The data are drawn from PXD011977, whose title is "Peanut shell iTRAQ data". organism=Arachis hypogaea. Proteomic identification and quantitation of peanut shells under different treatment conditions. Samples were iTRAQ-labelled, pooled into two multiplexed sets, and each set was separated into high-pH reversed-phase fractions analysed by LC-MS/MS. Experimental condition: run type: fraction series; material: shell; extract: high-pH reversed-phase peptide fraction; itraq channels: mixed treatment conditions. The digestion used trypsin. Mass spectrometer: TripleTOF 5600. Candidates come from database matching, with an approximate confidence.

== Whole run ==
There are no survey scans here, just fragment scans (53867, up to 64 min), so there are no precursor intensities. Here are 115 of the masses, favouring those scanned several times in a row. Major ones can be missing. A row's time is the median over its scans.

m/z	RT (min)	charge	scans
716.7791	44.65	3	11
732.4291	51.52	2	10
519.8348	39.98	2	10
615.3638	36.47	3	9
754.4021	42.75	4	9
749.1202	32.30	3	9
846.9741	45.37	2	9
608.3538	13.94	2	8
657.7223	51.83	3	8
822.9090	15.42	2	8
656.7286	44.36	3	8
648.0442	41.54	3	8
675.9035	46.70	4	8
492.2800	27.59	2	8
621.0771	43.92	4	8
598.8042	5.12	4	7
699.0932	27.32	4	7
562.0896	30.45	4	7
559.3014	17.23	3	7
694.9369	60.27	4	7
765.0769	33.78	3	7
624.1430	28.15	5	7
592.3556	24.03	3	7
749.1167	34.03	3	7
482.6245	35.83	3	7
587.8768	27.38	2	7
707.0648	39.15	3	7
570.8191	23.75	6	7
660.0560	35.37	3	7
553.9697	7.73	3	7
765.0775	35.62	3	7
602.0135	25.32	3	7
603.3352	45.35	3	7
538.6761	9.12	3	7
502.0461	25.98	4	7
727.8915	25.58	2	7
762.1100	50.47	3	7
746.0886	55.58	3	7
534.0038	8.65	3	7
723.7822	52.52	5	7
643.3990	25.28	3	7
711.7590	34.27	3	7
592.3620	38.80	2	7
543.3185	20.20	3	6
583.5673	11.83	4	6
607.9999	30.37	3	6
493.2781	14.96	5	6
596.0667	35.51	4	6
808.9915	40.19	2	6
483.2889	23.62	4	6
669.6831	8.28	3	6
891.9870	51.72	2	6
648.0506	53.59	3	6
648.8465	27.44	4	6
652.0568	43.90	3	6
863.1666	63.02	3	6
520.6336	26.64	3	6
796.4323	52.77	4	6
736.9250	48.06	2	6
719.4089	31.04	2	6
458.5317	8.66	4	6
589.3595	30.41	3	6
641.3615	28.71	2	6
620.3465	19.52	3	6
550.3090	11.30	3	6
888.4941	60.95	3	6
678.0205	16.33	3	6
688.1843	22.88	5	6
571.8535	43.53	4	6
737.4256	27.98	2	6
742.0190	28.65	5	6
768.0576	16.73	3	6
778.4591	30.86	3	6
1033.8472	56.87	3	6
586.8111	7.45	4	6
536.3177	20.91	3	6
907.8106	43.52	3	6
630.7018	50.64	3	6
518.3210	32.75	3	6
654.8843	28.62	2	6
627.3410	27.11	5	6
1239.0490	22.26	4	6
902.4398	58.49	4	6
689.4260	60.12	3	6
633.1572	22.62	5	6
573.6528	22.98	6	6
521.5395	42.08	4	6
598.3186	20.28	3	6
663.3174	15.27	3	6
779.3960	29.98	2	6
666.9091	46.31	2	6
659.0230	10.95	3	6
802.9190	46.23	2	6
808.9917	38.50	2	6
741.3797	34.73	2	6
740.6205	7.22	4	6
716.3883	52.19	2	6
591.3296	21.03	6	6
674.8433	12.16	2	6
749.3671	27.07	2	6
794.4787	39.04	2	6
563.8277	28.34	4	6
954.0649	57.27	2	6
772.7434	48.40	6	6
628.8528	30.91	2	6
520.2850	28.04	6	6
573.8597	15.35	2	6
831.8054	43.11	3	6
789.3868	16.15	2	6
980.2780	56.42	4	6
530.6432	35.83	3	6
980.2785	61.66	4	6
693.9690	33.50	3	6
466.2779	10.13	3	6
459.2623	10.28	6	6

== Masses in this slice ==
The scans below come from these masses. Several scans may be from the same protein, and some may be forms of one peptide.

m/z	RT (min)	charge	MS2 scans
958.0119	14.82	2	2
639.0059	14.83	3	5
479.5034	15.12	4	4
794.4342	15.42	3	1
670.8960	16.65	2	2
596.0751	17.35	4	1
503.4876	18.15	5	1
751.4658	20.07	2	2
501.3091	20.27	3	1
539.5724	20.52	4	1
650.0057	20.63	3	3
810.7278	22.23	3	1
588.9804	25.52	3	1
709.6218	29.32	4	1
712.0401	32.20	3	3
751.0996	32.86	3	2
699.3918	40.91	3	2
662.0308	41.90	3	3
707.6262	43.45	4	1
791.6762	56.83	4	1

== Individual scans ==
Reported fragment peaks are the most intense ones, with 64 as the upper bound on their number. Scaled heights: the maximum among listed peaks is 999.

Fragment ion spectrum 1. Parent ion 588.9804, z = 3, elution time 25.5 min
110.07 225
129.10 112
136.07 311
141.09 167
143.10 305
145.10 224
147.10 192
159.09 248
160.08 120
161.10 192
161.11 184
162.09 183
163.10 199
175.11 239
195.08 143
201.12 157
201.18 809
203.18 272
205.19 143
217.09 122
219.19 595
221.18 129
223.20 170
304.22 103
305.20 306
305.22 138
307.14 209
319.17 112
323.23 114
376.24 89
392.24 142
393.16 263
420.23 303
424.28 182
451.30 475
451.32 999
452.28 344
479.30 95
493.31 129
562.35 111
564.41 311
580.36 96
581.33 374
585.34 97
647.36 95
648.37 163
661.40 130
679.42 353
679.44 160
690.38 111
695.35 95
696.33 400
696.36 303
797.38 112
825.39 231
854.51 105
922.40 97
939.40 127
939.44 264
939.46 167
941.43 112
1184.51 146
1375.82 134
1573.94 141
Assigned peaks:
451.32: y1
564.41: y2
679.42: y3
452.28: b1
581.33: b2
825.39: b4
939.44: b5
922.40: b5-NH3
1184.51: b7-NH3
424.28: a1
Candidate: (itraq8)-FEDENFN(deam)LK(itraq8) [0.95]
Protein: Peptidyl-prolyl cis-trans isomerase (Ahy_A09g045088, A0A445BLI6)

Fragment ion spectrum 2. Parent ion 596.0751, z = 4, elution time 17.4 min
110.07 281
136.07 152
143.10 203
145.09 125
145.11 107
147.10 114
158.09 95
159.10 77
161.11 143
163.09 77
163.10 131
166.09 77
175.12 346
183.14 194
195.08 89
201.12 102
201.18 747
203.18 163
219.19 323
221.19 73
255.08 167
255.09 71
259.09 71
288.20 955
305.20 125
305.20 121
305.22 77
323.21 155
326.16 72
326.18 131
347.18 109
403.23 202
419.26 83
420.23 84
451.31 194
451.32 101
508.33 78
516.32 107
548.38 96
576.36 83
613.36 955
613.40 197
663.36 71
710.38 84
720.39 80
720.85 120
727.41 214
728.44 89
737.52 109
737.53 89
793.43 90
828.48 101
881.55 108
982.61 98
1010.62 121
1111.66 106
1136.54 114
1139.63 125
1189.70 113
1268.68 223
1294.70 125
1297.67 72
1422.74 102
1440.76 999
Assigned peaks:
175.12: y1
288.20: y2
403.23: y3
516.32: y4
613.36: y5
727.41: y6
737.52: b1
881.55: b3
1010.62: b4
1139.63: b5
1268.68: b6
663.36: b7^2
1440.76: b8
710.38: y6-NH3
1422.74: b8-H2O
982.61: a4
1111.66: a5
Candidate: (itraq8)-K(itraq8)GSEEEGDITNPIN(deam)LR [0.99]
Protein: Allergen Ara h 1, clone P41B (P43238)

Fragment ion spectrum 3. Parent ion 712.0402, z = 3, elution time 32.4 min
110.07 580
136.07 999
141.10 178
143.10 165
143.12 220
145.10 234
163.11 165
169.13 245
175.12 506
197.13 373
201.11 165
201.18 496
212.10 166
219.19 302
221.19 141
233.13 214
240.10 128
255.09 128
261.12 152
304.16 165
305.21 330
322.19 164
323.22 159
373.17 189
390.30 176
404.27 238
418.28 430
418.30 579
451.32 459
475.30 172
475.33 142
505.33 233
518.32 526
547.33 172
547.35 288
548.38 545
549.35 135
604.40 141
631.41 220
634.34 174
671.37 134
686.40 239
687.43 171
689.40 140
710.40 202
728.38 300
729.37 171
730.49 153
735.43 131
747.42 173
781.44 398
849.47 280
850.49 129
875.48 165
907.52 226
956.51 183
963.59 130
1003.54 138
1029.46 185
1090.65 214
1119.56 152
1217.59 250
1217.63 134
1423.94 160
Assigned peaks:
175.12: y1
671.37: y5
728.38: y6
956.51: y8
1119.56: y9
418.30: b1
547.35: b2
710.40: b3
781.44: b4
390.30: a1
110.07: H immonium
136.07: Y immonium
Candidate: (itraq8)-LEYAHPYLDGVYHPR [0.60]; or (itraq8)-LEYAHPYLDGVYYAR [0.40]
Protein: Uncharacterized protein (Ahy_B03g068353, A0A445A9G0), if the peptide is right

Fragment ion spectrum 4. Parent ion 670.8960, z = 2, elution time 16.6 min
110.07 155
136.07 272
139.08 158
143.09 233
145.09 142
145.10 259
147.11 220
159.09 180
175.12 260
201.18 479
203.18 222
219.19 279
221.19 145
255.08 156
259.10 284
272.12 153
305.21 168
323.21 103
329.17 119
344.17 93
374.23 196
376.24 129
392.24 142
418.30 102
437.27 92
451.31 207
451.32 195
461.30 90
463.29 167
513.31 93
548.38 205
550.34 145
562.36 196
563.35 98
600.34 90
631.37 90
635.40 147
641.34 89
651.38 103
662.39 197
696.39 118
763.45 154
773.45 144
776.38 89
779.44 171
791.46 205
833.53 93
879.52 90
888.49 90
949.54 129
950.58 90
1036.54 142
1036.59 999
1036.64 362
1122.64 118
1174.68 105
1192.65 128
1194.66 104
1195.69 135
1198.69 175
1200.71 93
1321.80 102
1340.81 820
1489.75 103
Assigned peaks:
550.34: y4
779.44: y6
949.54: y8
392.24: b1
463.29: b2
562.36: b3
791.46: b5
773.45: b5-H2O
662.39: prec-NH3^2
Candidate: (itraq8)-SAVTQLYVR [0.90]
Protein: MPN domain-containing protein (Ahy_B07g088843, A0A444YFN7)

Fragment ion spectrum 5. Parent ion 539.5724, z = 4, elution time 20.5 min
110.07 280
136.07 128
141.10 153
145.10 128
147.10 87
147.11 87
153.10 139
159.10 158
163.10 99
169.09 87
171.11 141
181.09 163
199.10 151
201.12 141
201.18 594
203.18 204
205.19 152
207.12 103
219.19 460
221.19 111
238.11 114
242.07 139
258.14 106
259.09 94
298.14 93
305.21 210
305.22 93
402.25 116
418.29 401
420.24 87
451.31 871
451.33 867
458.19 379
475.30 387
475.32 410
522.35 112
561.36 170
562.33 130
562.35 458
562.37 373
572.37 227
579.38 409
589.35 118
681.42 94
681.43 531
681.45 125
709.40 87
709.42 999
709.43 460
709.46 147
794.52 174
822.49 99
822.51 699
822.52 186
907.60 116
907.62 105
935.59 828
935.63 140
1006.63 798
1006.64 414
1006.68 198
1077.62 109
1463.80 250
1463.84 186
Assigned peaks:
451.33: y1
579.38: y2
418.29: b1
475.32: b2
572.37: b3
709.43: b4
822.52: b5
935.59: b6
1006.63: b7
1463.80: b12
562.35: y2-NH3
794.52: a5
907.60: a6
Candidate: (itraq8)-LGPHLLAPTGSDLQK(itraq8) [0.99]
Protein: Isopenicillin N synthase-like Fe(2+) 2OG dioxygenase domain-containing protein (Ahy_A08g040688, A0A445BZZ1)

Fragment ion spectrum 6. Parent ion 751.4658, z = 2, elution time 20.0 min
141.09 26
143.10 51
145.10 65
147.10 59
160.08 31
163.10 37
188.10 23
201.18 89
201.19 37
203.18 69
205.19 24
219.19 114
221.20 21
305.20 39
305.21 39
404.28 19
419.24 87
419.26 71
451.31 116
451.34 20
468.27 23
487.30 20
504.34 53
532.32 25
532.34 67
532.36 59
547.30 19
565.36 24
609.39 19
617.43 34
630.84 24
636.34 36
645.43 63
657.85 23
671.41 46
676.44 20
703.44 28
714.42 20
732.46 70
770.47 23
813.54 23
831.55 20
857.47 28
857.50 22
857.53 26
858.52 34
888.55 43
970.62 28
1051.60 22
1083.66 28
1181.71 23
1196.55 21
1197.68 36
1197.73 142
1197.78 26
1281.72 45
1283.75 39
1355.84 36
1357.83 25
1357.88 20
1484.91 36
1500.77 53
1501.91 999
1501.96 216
Assigned peaks:
451.31: y1
671.41: y3
770.47: y4
857.50: y5
1083.66: y7
419.26: b1
532.34: b2
645.43: b3
732.46: b4
888.55: b6
1051.60: b7
504.34: a2
617.43: a3
1501.91: prec
305.21: tag ion
Candidate: (itraq8)-NLLSVGYK(itraq8) [0.99]
Protein: 14-3-3 domain-containing protein (Ahy_A08g039906, A0A445ACY5)

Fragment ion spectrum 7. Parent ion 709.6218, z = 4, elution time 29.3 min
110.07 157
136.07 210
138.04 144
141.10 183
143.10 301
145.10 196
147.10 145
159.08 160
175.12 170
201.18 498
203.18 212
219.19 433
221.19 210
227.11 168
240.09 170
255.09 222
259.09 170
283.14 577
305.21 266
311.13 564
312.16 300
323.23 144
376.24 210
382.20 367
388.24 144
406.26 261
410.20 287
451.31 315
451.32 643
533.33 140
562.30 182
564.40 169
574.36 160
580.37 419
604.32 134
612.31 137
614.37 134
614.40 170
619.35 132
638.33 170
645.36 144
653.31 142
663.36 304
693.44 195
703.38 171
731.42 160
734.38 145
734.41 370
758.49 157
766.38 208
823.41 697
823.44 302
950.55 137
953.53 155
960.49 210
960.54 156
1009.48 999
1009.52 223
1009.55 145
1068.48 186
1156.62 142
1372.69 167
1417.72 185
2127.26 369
Assigned peaks:
451.32: y1
580.37: y2
693.44: y3
953.53: y5
734.38: y11^2
376.24: b1
562.30: b3
663.36: b4
960.49: b7
1156.62: b9
645.36: b4-H2O
Candidate: (itraq8)-AEGTAPEPVDPSAAAVDMELEK(itraq8) [0.90]
Protein: Protein DCL (Ahy_A02g009393, A0A445EGY8)

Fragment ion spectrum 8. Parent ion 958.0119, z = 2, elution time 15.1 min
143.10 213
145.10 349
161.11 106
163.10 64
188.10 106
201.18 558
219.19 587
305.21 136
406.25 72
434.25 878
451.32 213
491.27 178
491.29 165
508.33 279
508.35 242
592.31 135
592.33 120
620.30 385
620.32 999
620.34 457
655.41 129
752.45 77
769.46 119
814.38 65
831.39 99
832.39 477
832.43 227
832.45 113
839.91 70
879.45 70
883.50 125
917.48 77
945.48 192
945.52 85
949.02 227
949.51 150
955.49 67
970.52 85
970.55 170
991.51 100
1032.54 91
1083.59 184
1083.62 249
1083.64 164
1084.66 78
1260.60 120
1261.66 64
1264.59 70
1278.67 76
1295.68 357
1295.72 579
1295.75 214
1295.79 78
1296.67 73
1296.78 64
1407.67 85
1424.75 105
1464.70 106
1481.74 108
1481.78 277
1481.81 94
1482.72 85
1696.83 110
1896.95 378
Assigned peaks:
451.32: y1
508.35: y2
655.41: y3
769.46: y4
883.50: y5
970.52: y6
1083.62: y7
1295.68: y9
1424.75: y10
1481.74: y11
434.25: b1
491.27: b2
620.32: b3
832.39: b5
945.48: b6
1260.60: b9
1407.67: b10
1464.70: b11
1278.67: y9-NH3
814.38: b5-H2O
592.33: a3
305.21: tag ion
Candidate: (itraq8)-EGEPDLSNNFGK(itraq8) [0.99]
Protein: Allergen Ara h 1, clone P41B (P43238)

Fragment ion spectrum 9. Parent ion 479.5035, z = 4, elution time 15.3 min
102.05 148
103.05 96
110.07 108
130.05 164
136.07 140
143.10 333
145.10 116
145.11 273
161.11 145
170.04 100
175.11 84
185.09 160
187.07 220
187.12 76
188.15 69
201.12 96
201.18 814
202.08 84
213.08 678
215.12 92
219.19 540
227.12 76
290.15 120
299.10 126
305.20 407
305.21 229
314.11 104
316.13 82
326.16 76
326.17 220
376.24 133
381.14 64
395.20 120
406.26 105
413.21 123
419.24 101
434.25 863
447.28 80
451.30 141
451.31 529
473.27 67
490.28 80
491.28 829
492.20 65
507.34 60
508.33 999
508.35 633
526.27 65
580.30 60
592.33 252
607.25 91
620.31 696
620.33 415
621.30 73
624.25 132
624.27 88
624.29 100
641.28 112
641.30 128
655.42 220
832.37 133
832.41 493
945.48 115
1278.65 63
Same neutral mass as scan 8, at another charge and at about the same time. Recurring here: that scan's b1, b2, b3, b5, b6, y1 and y3.
Assigned peaks:
451.31: y1
508.33: y2
655.42: y3
434.25: b1
491.28: b2
620.31: b3
832.41: b5
945.48: b6
1278.65: y9-NH3
473.27: b2-H2O
406.26: a1
592.33: a3
316.13: internal-SNN
326.17: internal-PDL
Candidate: (itraq8)-EGEPDLSNNFGK(itraq8) [0.99]
Protein: Allergen Ara h 1, clone P41B (P43238)

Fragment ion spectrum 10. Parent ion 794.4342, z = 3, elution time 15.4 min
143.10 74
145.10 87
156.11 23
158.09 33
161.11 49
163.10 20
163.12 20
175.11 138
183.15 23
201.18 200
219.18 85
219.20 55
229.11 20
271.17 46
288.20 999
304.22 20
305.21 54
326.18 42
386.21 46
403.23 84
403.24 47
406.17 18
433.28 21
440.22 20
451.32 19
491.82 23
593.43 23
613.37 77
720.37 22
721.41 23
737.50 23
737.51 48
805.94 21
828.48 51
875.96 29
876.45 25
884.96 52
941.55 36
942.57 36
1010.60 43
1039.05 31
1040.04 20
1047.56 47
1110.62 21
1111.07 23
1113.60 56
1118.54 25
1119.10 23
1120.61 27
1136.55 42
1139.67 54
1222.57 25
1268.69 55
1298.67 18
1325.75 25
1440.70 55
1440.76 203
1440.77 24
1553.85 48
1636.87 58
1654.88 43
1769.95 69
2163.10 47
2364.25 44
The same neutral mass as scan 2, in a different charge state, but 2 min earlier. The peaks in common include scan 2's b1, b4, b6, b8, y2, y3 and y5.
Assigned peaks:
288.20: y2
403.23: y3
613.37: y5
941.55: y8
1113.60: y10
737.51: b1
1010.60: b4
1139.67: b5
1268.69: b6
1440.76: b8
1553.85: b9
1654.88: b10
884.96: b11^2
1047.56: b14^2
386.21: y3-NH3
1636.87: b10-H2O
875.96: b11-H2O^2
876.45: b11-NH3^2
1039.05: b14-NH3^2
440.22: internal-NPIN(deam)
Candidate: (itraq8)-K(itraq8)GSEEEGDITNPIN(deam)LR [0.99]
Protein: Allergen Ara h 1, clone P41B (P43238)

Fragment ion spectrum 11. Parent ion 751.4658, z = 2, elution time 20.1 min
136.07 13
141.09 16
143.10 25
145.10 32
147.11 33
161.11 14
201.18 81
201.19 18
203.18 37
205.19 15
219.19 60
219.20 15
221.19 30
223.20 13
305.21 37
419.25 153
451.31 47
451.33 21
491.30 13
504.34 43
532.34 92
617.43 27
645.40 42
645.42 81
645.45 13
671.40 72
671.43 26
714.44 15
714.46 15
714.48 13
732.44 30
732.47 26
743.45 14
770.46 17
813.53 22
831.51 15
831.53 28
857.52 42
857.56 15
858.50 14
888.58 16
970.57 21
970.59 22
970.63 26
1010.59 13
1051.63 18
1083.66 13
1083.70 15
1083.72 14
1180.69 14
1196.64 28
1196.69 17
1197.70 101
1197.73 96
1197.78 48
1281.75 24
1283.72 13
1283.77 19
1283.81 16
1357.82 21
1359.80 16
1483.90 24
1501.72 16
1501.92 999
Same precursor as scan 6 and at about the same time. Recurring here: that scan's b2, b3, b4, y1, y3, y4, y5 and y7.
Assigned peaks:
451.31: y1
671.40: y3
770.46: y4
857.52: y5
970.59: y6
1083.66: y7
419.25: b1
532.34: b2
645.42: b3
732.47: b4
831.53: b5
714.44: b4-H2O
813.53: b5-H2O
504.34: a2
617.43: a3
1501.92: prec
136.07: Y immonium
305.21: tag ion
Candidate: (itraq8)-NLLSVGYK(itraq8) [0.99]
Protein: 14-3-3 domain-containing protein (Ahy_A08g039906, A0A445ACY5)

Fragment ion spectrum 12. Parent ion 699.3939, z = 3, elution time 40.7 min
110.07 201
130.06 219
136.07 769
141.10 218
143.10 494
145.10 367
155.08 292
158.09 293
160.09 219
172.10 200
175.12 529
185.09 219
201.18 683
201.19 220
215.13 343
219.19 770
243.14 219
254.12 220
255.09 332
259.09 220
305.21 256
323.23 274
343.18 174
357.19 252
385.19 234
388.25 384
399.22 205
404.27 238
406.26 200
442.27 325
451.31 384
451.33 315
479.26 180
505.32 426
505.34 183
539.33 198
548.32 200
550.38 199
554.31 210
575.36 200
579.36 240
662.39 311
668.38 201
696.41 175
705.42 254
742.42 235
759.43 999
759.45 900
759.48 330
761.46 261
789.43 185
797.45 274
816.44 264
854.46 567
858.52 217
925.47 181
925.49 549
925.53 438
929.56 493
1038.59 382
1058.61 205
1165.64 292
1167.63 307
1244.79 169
Assigned peaks:
175.12: y1
575.36: y5
662.39: y6
759.43: y7
858.52: y8
929.56: y9
406.26: b1
797.45: b4
854.46: b5
925.49: b6
1038.59: b7
1167.63: b8
158.09: y1-NH3
742.42: y7-NH3
136.07: Y immonium
Candidate: (itraq8)-TVYEGALEAVPSSLSLR [0.99]
Protein: U3 small nucleolar RNA-associated protein (Ahy_B01g055977, A0A445AXT6)

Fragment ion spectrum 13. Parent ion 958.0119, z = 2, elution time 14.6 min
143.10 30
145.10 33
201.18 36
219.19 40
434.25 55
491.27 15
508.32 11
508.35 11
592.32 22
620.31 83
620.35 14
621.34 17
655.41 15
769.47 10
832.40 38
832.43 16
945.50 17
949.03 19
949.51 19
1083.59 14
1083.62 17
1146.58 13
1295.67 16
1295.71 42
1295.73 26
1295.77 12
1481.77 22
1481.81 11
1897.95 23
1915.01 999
The same precursor as scan 8. Recurring here: that scan's b5, b6, y2, y3, y4, y7, y9 and y11.
Assigned peaks:
508.35: y2
655.41: y3
769.47: y4
1083.62: y7
1295.71: y9
1481.77: y11
434.25: b1
491.27: b2
620.31: b3
832.40: b5
945.50: b6
1146.58: b8
592.32: a3
949.51: prec-NH3^2
1915.01: prec
Candidate: (itraq8)-EGEPDLSNNFGK(itraq8) [0.99]
Protein: Allergen Ara h 1, clone P41B (P43238)

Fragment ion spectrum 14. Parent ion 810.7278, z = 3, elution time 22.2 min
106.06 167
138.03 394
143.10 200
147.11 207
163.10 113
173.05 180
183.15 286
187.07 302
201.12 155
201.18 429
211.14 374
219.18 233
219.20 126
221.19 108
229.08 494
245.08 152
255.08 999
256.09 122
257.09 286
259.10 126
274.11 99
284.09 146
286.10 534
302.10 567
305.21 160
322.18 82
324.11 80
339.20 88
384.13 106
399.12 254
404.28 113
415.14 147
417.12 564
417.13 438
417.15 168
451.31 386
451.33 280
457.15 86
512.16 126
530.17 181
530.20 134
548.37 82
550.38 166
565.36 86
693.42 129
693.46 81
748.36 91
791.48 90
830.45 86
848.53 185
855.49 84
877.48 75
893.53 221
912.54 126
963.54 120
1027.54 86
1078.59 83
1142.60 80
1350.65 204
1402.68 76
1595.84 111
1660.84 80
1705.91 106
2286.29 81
Assigned peaks: none
Candidate: unidentified

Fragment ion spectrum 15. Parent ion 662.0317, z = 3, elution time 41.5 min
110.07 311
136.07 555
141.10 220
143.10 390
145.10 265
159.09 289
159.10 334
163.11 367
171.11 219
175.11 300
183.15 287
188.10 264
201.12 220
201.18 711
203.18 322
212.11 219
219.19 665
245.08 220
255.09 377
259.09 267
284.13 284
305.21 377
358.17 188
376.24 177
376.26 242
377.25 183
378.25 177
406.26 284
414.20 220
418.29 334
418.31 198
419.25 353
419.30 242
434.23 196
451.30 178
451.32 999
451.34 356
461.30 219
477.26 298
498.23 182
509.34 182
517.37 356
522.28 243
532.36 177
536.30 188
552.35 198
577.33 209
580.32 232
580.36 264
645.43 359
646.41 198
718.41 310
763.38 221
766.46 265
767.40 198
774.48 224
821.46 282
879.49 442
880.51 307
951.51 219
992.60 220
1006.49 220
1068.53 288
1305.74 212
Assigned peaks: none
Candidate: unidentified

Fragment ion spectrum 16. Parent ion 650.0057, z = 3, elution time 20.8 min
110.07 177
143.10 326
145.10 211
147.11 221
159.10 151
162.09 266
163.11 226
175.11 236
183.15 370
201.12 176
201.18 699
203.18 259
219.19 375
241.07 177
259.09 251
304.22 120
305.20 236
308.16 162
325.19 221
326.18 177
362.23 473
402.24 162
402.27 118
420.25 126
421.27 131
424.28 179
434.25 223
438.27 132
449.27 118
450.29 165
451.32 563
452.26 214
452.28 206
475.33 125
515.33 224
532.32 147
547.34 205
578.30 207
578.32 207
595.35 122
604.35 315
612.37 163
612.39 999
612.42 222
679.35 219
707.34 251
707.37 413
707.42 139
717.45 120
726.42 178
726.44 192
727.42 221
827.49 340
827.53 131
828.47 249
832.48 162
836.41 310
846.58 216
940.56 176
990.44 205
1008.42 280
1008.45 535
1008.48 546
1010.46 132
Assigned peaks:
402.24: y3
515.33: y4
612.39: y5
726.42: y6
827.49: y7
940.56: y8
362.23: b1
449.27: b2
578.30: b3
707.34: b4
1008.45: b7
595.35: y5-NH3
990.44: b7-H2O
421.27: a2
679.35: a4
Candidate: (itraq8)-GSEEEGDITNPINLR [0.99]
Protein: Allergen Ara h 1, clone P41B (P43238)

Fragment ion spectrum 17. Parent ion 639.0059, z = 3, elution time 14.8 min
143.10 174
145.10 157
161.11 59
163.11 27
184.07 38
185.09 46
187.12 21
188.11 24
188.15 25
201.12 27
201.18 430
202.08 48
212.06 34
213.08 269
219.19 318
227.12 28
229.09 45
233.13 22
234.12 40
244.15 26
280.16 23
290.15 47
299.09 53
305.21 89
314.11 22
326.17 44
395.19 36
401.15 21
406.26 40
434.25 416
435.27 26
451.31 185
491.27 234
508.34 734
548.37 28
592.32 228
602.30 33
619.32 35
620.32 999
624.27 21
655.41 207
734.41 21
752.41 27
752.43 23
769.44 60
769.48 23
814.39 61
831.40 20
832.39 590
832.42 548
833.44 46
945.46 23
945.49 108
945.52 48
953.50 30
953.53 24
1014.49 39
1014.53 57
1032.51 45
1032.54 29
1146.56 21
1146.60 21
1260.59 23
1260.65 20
Same neutral mass as scan 9, in a different charge state and at about the same time. Shared peaks include that scan's b1, b2, b3, b5, b6, y1, y2 and y3.
Assigned peaks:
451.31: y1
508.34: y2
655.41: y3
769.44: y4
434.25: b1
491.27: b2
620.32: b3
832.39: b5
945.49: b6
1032.51: b7
1146.56: b8
1260.59: b9
752.43: y4-NH3
953.50: y6-NH3
602.30: b3-H2O
814.39: b5-H2O
1014.49: b7-H2O
406.26: a1
592.32: a3
201.12: internal-LS
326.17: internal-PDL
305.21: tag ion
Candidate: (itraq8)-EGEPDLSNNFGK(itraq8) [0.99]
Protein: Allergen Ara h 1, clone P41B (P43238)

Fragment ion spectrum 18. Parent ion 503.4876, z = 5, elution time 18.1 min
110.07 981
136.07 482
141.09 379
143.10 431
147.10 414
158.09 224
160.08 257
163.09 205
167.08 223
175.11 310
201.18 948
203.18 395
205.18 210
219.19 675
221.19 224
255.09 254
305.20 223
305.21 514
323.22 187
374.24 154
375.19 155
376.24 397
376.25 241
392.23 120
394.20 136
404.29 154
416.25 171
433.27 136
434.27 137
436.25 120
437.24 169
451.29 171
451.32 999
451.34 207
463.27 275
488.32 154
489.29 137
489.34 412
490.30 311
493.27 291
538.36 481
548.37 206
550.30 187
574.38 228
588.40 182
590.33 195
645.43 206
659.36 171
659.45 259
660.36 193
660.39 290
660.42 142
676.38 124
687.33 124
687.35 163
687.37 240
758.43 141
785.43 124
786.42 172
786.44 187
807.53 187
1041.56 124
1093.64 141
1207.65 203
Assigned peaks:
451.32: y1
538.36: y2
436.25: b1
493.27: b2
550.30: b3
687.35: b4
786.42: b5
1207.65: b9
659.36: b17^3
374.24: y4-NH3^2
758.43: a5
305.21: tag ion
Candidate: (itraq8)-MGGHVVQGHVDGTGLILSK(itraq8) [0.90]
Protein: Riboflavin synthase (Ahy_A06g025885, A0A445CIX6)

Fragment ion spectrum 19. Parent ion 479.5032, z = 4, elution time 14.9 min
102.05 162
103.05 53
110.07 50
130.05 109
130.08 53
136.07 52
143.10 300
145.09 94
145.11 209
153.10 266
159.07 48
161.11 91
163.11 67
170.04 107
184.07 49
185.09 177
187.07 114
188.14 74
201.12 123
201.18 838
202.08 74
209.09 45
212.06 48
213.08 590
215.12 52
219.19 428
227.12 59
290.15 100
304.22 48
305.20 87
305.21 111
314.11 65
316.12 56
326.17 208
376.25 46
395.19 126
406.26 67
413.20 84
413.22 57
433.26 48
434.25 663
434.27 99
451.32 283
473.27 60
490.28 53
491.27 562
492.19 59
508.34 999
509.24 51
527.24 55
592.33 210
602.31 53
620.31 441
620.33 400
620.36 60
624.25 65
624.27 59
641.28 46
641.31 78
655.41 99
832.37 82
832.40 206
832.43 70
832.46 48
Same precursor as scan 9 and at about the same time. Shared peaks include scan 9's b1, b2, b3, b5, y1, y2 and y3.
Assigned peaks:
451.32: y1
508.34: y2
655.41: y3
434.25: b1
491.27: b2
620.31: b3
832.40: b5
473.27: b2-H2O
602.31: b3-H2O
406.26: a1
592.33: a3
326.17: internal-PDL
527.24: internal-PDLSN
305.21: tag ion
Candidate: (itraq8)-EGEPDLSNNFGK(itraq8) [0.99]
Protein: Allergen Ara h 1, clone P41B (P43238)

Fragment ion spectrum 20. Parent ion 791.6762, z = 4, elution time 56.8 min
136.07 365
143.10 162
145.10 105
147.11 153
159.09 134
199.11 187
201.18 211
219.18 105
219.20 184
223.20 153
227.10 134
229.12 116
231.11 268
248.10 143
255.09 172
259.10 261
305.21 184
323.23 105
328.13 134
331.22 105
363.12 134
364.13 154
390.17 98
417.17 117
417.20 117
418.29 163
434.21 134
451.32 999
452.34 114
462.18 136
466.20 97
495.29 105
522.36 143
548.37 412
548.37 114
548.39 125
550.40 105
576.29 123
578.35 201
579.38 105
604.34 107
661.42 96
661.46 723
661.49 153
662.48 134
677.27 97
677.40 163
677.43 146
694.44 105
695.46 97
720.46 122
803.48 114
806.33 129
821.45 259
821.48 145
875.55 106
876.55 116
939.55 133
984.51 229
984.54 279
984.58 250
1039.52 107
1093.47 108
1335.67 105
Assigned peaks:
451.32: y1
661.46: y3
875.55: y5
578.35: b3
984.54: b7
136.07: Y immonium
Candidate: (itraq8)-SSVVSGYPTMAMEEM(ox)VGVLDVPLK(itraq8) [0.30]; or (itraq8)-SSVVSGYPTM(ox)AMEEMVGVLDVPLK(itraq8) [0.30]; or (itraq8)-SSVVSGYPTMAM(ox)EEMVGVLDVPLK(itraq8) [0.30]
Protein: Amine oxidase (Ahy_A08g040399, A0A445BZ60)

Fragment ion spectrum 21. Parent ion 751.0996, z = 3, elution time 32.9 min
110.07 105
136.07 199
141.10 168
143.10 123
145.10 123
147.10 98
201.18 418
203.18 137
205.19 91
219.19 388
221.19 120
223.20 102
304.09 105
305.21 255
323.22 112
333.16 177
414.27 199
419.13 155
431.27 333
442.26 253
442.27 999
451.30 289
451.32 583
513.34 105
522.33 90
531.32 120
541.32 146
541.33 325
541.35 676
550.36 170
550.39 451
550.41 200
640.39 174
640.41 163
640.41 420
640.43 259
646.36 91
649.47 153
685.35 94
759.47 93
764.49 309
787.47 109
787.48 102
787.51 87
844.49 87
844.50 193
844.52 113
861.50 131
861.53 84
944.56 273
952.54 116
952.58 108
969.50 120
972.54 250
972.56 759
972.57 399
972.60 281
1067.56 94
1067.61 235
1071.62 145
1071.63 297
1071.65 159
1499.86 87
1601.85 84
Assigned peaks:
451.32: y1
550.39: y2
764.49: y4
952.54: y6
442.27: b1
541.35: b2
640.41: b3
787.48: b4
844.50: b5
972.56: b6
1071.63: b7
414.27: a1
513.34: a2
333.16: internal-FGQ
305.21: tag ion
Candidate: (itraq8)-HVVFGQVVEGMDVVK(itraq8) [0.50]; or (itraq8)-HVVFGQVIDGMDVVK(itraq8) [0.35]
Protein: a variant or close relative of Peptidyl-prolyl cis-trans isomerase (CYC, G9HPX8), if the peptide is right

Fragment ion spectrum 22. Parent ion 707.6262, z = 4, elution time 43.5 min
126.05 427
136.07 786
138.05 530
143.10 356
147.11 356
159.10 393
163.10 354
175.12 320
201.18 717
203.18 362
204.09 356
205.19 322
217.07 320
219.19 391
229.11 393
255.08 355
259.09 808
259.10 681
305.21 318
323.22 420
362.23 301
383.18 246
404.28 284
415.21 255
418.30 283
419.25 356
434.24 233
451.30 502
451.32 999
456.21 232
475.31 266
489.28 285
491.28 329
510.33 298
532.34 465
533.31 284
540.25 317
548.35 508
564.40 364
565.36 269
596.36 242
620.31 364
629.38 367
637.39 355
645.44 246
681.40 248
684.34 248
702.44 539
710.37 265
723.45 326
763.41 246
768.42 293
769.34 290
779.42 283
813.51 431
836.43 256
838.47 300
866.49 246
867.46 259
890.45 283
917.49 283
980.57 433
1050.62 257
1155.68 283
Assigned peaks: none
Candidate: unassigned

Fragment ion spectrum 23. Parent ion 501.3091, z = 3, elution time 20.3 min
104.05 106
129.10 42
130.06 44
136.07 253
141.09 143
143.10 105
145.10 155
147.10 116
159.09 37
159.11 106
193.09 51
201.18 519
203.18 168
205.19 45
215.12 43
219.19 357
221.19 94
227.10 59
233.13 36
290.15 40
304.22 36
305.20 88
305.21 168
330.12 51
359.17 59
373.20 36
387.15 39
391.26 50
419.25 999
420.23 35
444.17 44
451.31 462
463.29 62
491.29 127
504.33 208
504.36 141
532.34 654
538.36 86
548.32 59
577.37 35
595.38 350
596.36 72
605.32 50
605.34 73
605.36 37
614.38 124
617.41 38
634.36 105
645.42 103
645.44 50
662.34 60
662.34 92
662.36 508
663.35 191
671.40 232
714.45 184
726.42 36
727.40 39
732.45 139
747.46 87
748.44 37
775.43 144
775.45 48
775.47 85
Same neutral mass as scan 6, at another charge and at about the same time. Shared peaks include that scan's b1, b2, b3, b4, y1 and y3.
Assigned peaks:
451.31: y1
614.38: y2
671.40: y3
419.25: b1
532.34: b2
645.42: b3
732.45: b4
391.26: a1
504.33: a2
Candidate: (itraq8)-NLLSVGYK(itraq8) [0.99]
Protein: 14-3-3 domain-containing protein (Ahy_A08g039906, A0A445ACY5)

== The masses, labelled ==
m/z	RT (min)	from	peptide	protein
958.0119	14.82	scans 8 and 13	(itraq8)-EGEPDLSNNFGK(itraq8)	Allergen Ara h 1, clone P41B (P43238)
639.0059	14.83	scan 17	(itraq8)-EGEPDLSNNFGK(itraq8)	Allergen Ara h 1, clone P41B (P43238)
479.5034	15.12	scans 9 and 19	(itraq8)-EGEPDLSNNFGK(itraq8)	Allergen Ara h 1, clone P41B (P43238)
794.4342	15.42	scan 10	(itraq8)-K(itraq8)GSEEEGDITNPIN(deam)LR	Allergen Ara h 1, clone P41B (P43238)
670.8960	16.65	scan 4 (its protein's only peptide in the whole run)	(itraq8)-SAVTQLYVR	MPN domain-containing protein (A0A444YFN7) (rests on one peptide)
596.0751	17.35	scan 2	(itraq8)-K(itraq8)GSEEEGDITNPIN(deam)LR	Allergen Ara h 1, clone P41B (P43238)
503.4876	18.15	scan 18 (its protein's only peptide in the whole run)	(itraq8)-MGGHVVQGHVDGTGLILSK(itraq8)	Riboflavin synthase (A0A445CIX6) (rests on one peptide)
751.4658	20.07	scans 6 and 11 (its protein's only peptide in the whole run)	(itraq8)-NLLSVGYK(itraq8)	14-3-3 domain-containing protein (A0A445ACY5) (rests on one peptide)
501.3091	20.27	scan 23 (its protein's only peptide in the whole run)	(itraq8)-NLLSVGYK(itraq8)	14-3-3 domain-containing protein (A0A445ACY5) (rests on one peptide)
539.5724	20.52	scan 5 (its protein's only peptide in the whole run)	(itraq8)-LGPHLLAPTGSDLQK(itraq8)	Isopenicillin N synthase-like Fe(2+) 2OG dioxygenase domain-containing protein (A0A445BZZ1) (rests on one peptide)
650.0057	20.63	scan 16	(itraq8)-GSEEEGDITNPINLR	Allergen Ara h 1, clone P41B (P43238)
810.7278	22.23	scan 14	unassigned	-
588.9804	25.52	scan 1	(itraq8)-FEDENFN(deam)LK(itraq8)	Peptidyl-prolyl cis-trans isomerase (A0A445BLI6)
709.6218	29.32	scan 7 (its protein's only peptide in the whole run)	(itraq8)-AEGTAPEPVDPSAAAVDMELEK(itraq8)	Protein DCL (A0A445EGY8) (rests on one peptide)
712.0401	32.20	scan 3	(itraq8)-LEYAHPYLDGVYHPR (uncertain)	Uncharacterized protein (A0A445A9G0), if the peptide is right
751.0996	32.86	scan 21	(itraq8)-HVVFGQVVEGMDVVK(itraq8) (uncertain)	a variant or close relative of CYC, if the peptide is right
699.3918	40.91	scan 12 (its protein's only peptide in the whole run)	(itraq8)-TVYEGALEAVPSSLSLR	U3 small nucleolar RNA-associated protein (A0A445AXT6) (rests on one peptide)
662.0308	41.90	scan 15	unassigned	-
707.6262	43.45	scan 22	unassigned	-
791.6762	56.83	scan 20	(itraq8)-SSVVSGYPTMAMEEM(ox)VGVLDVPLK(itraq8) (site uncertain)	Amine oxidase (A0A445BZ60)

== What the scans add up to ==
- Scans 2, 8, 9, 10, 13, 16, 17 and 19: 3 peptides of Allergen Ara h 1, clone P41B (P43238). These scans cover residues 386-413 of its 626 residues.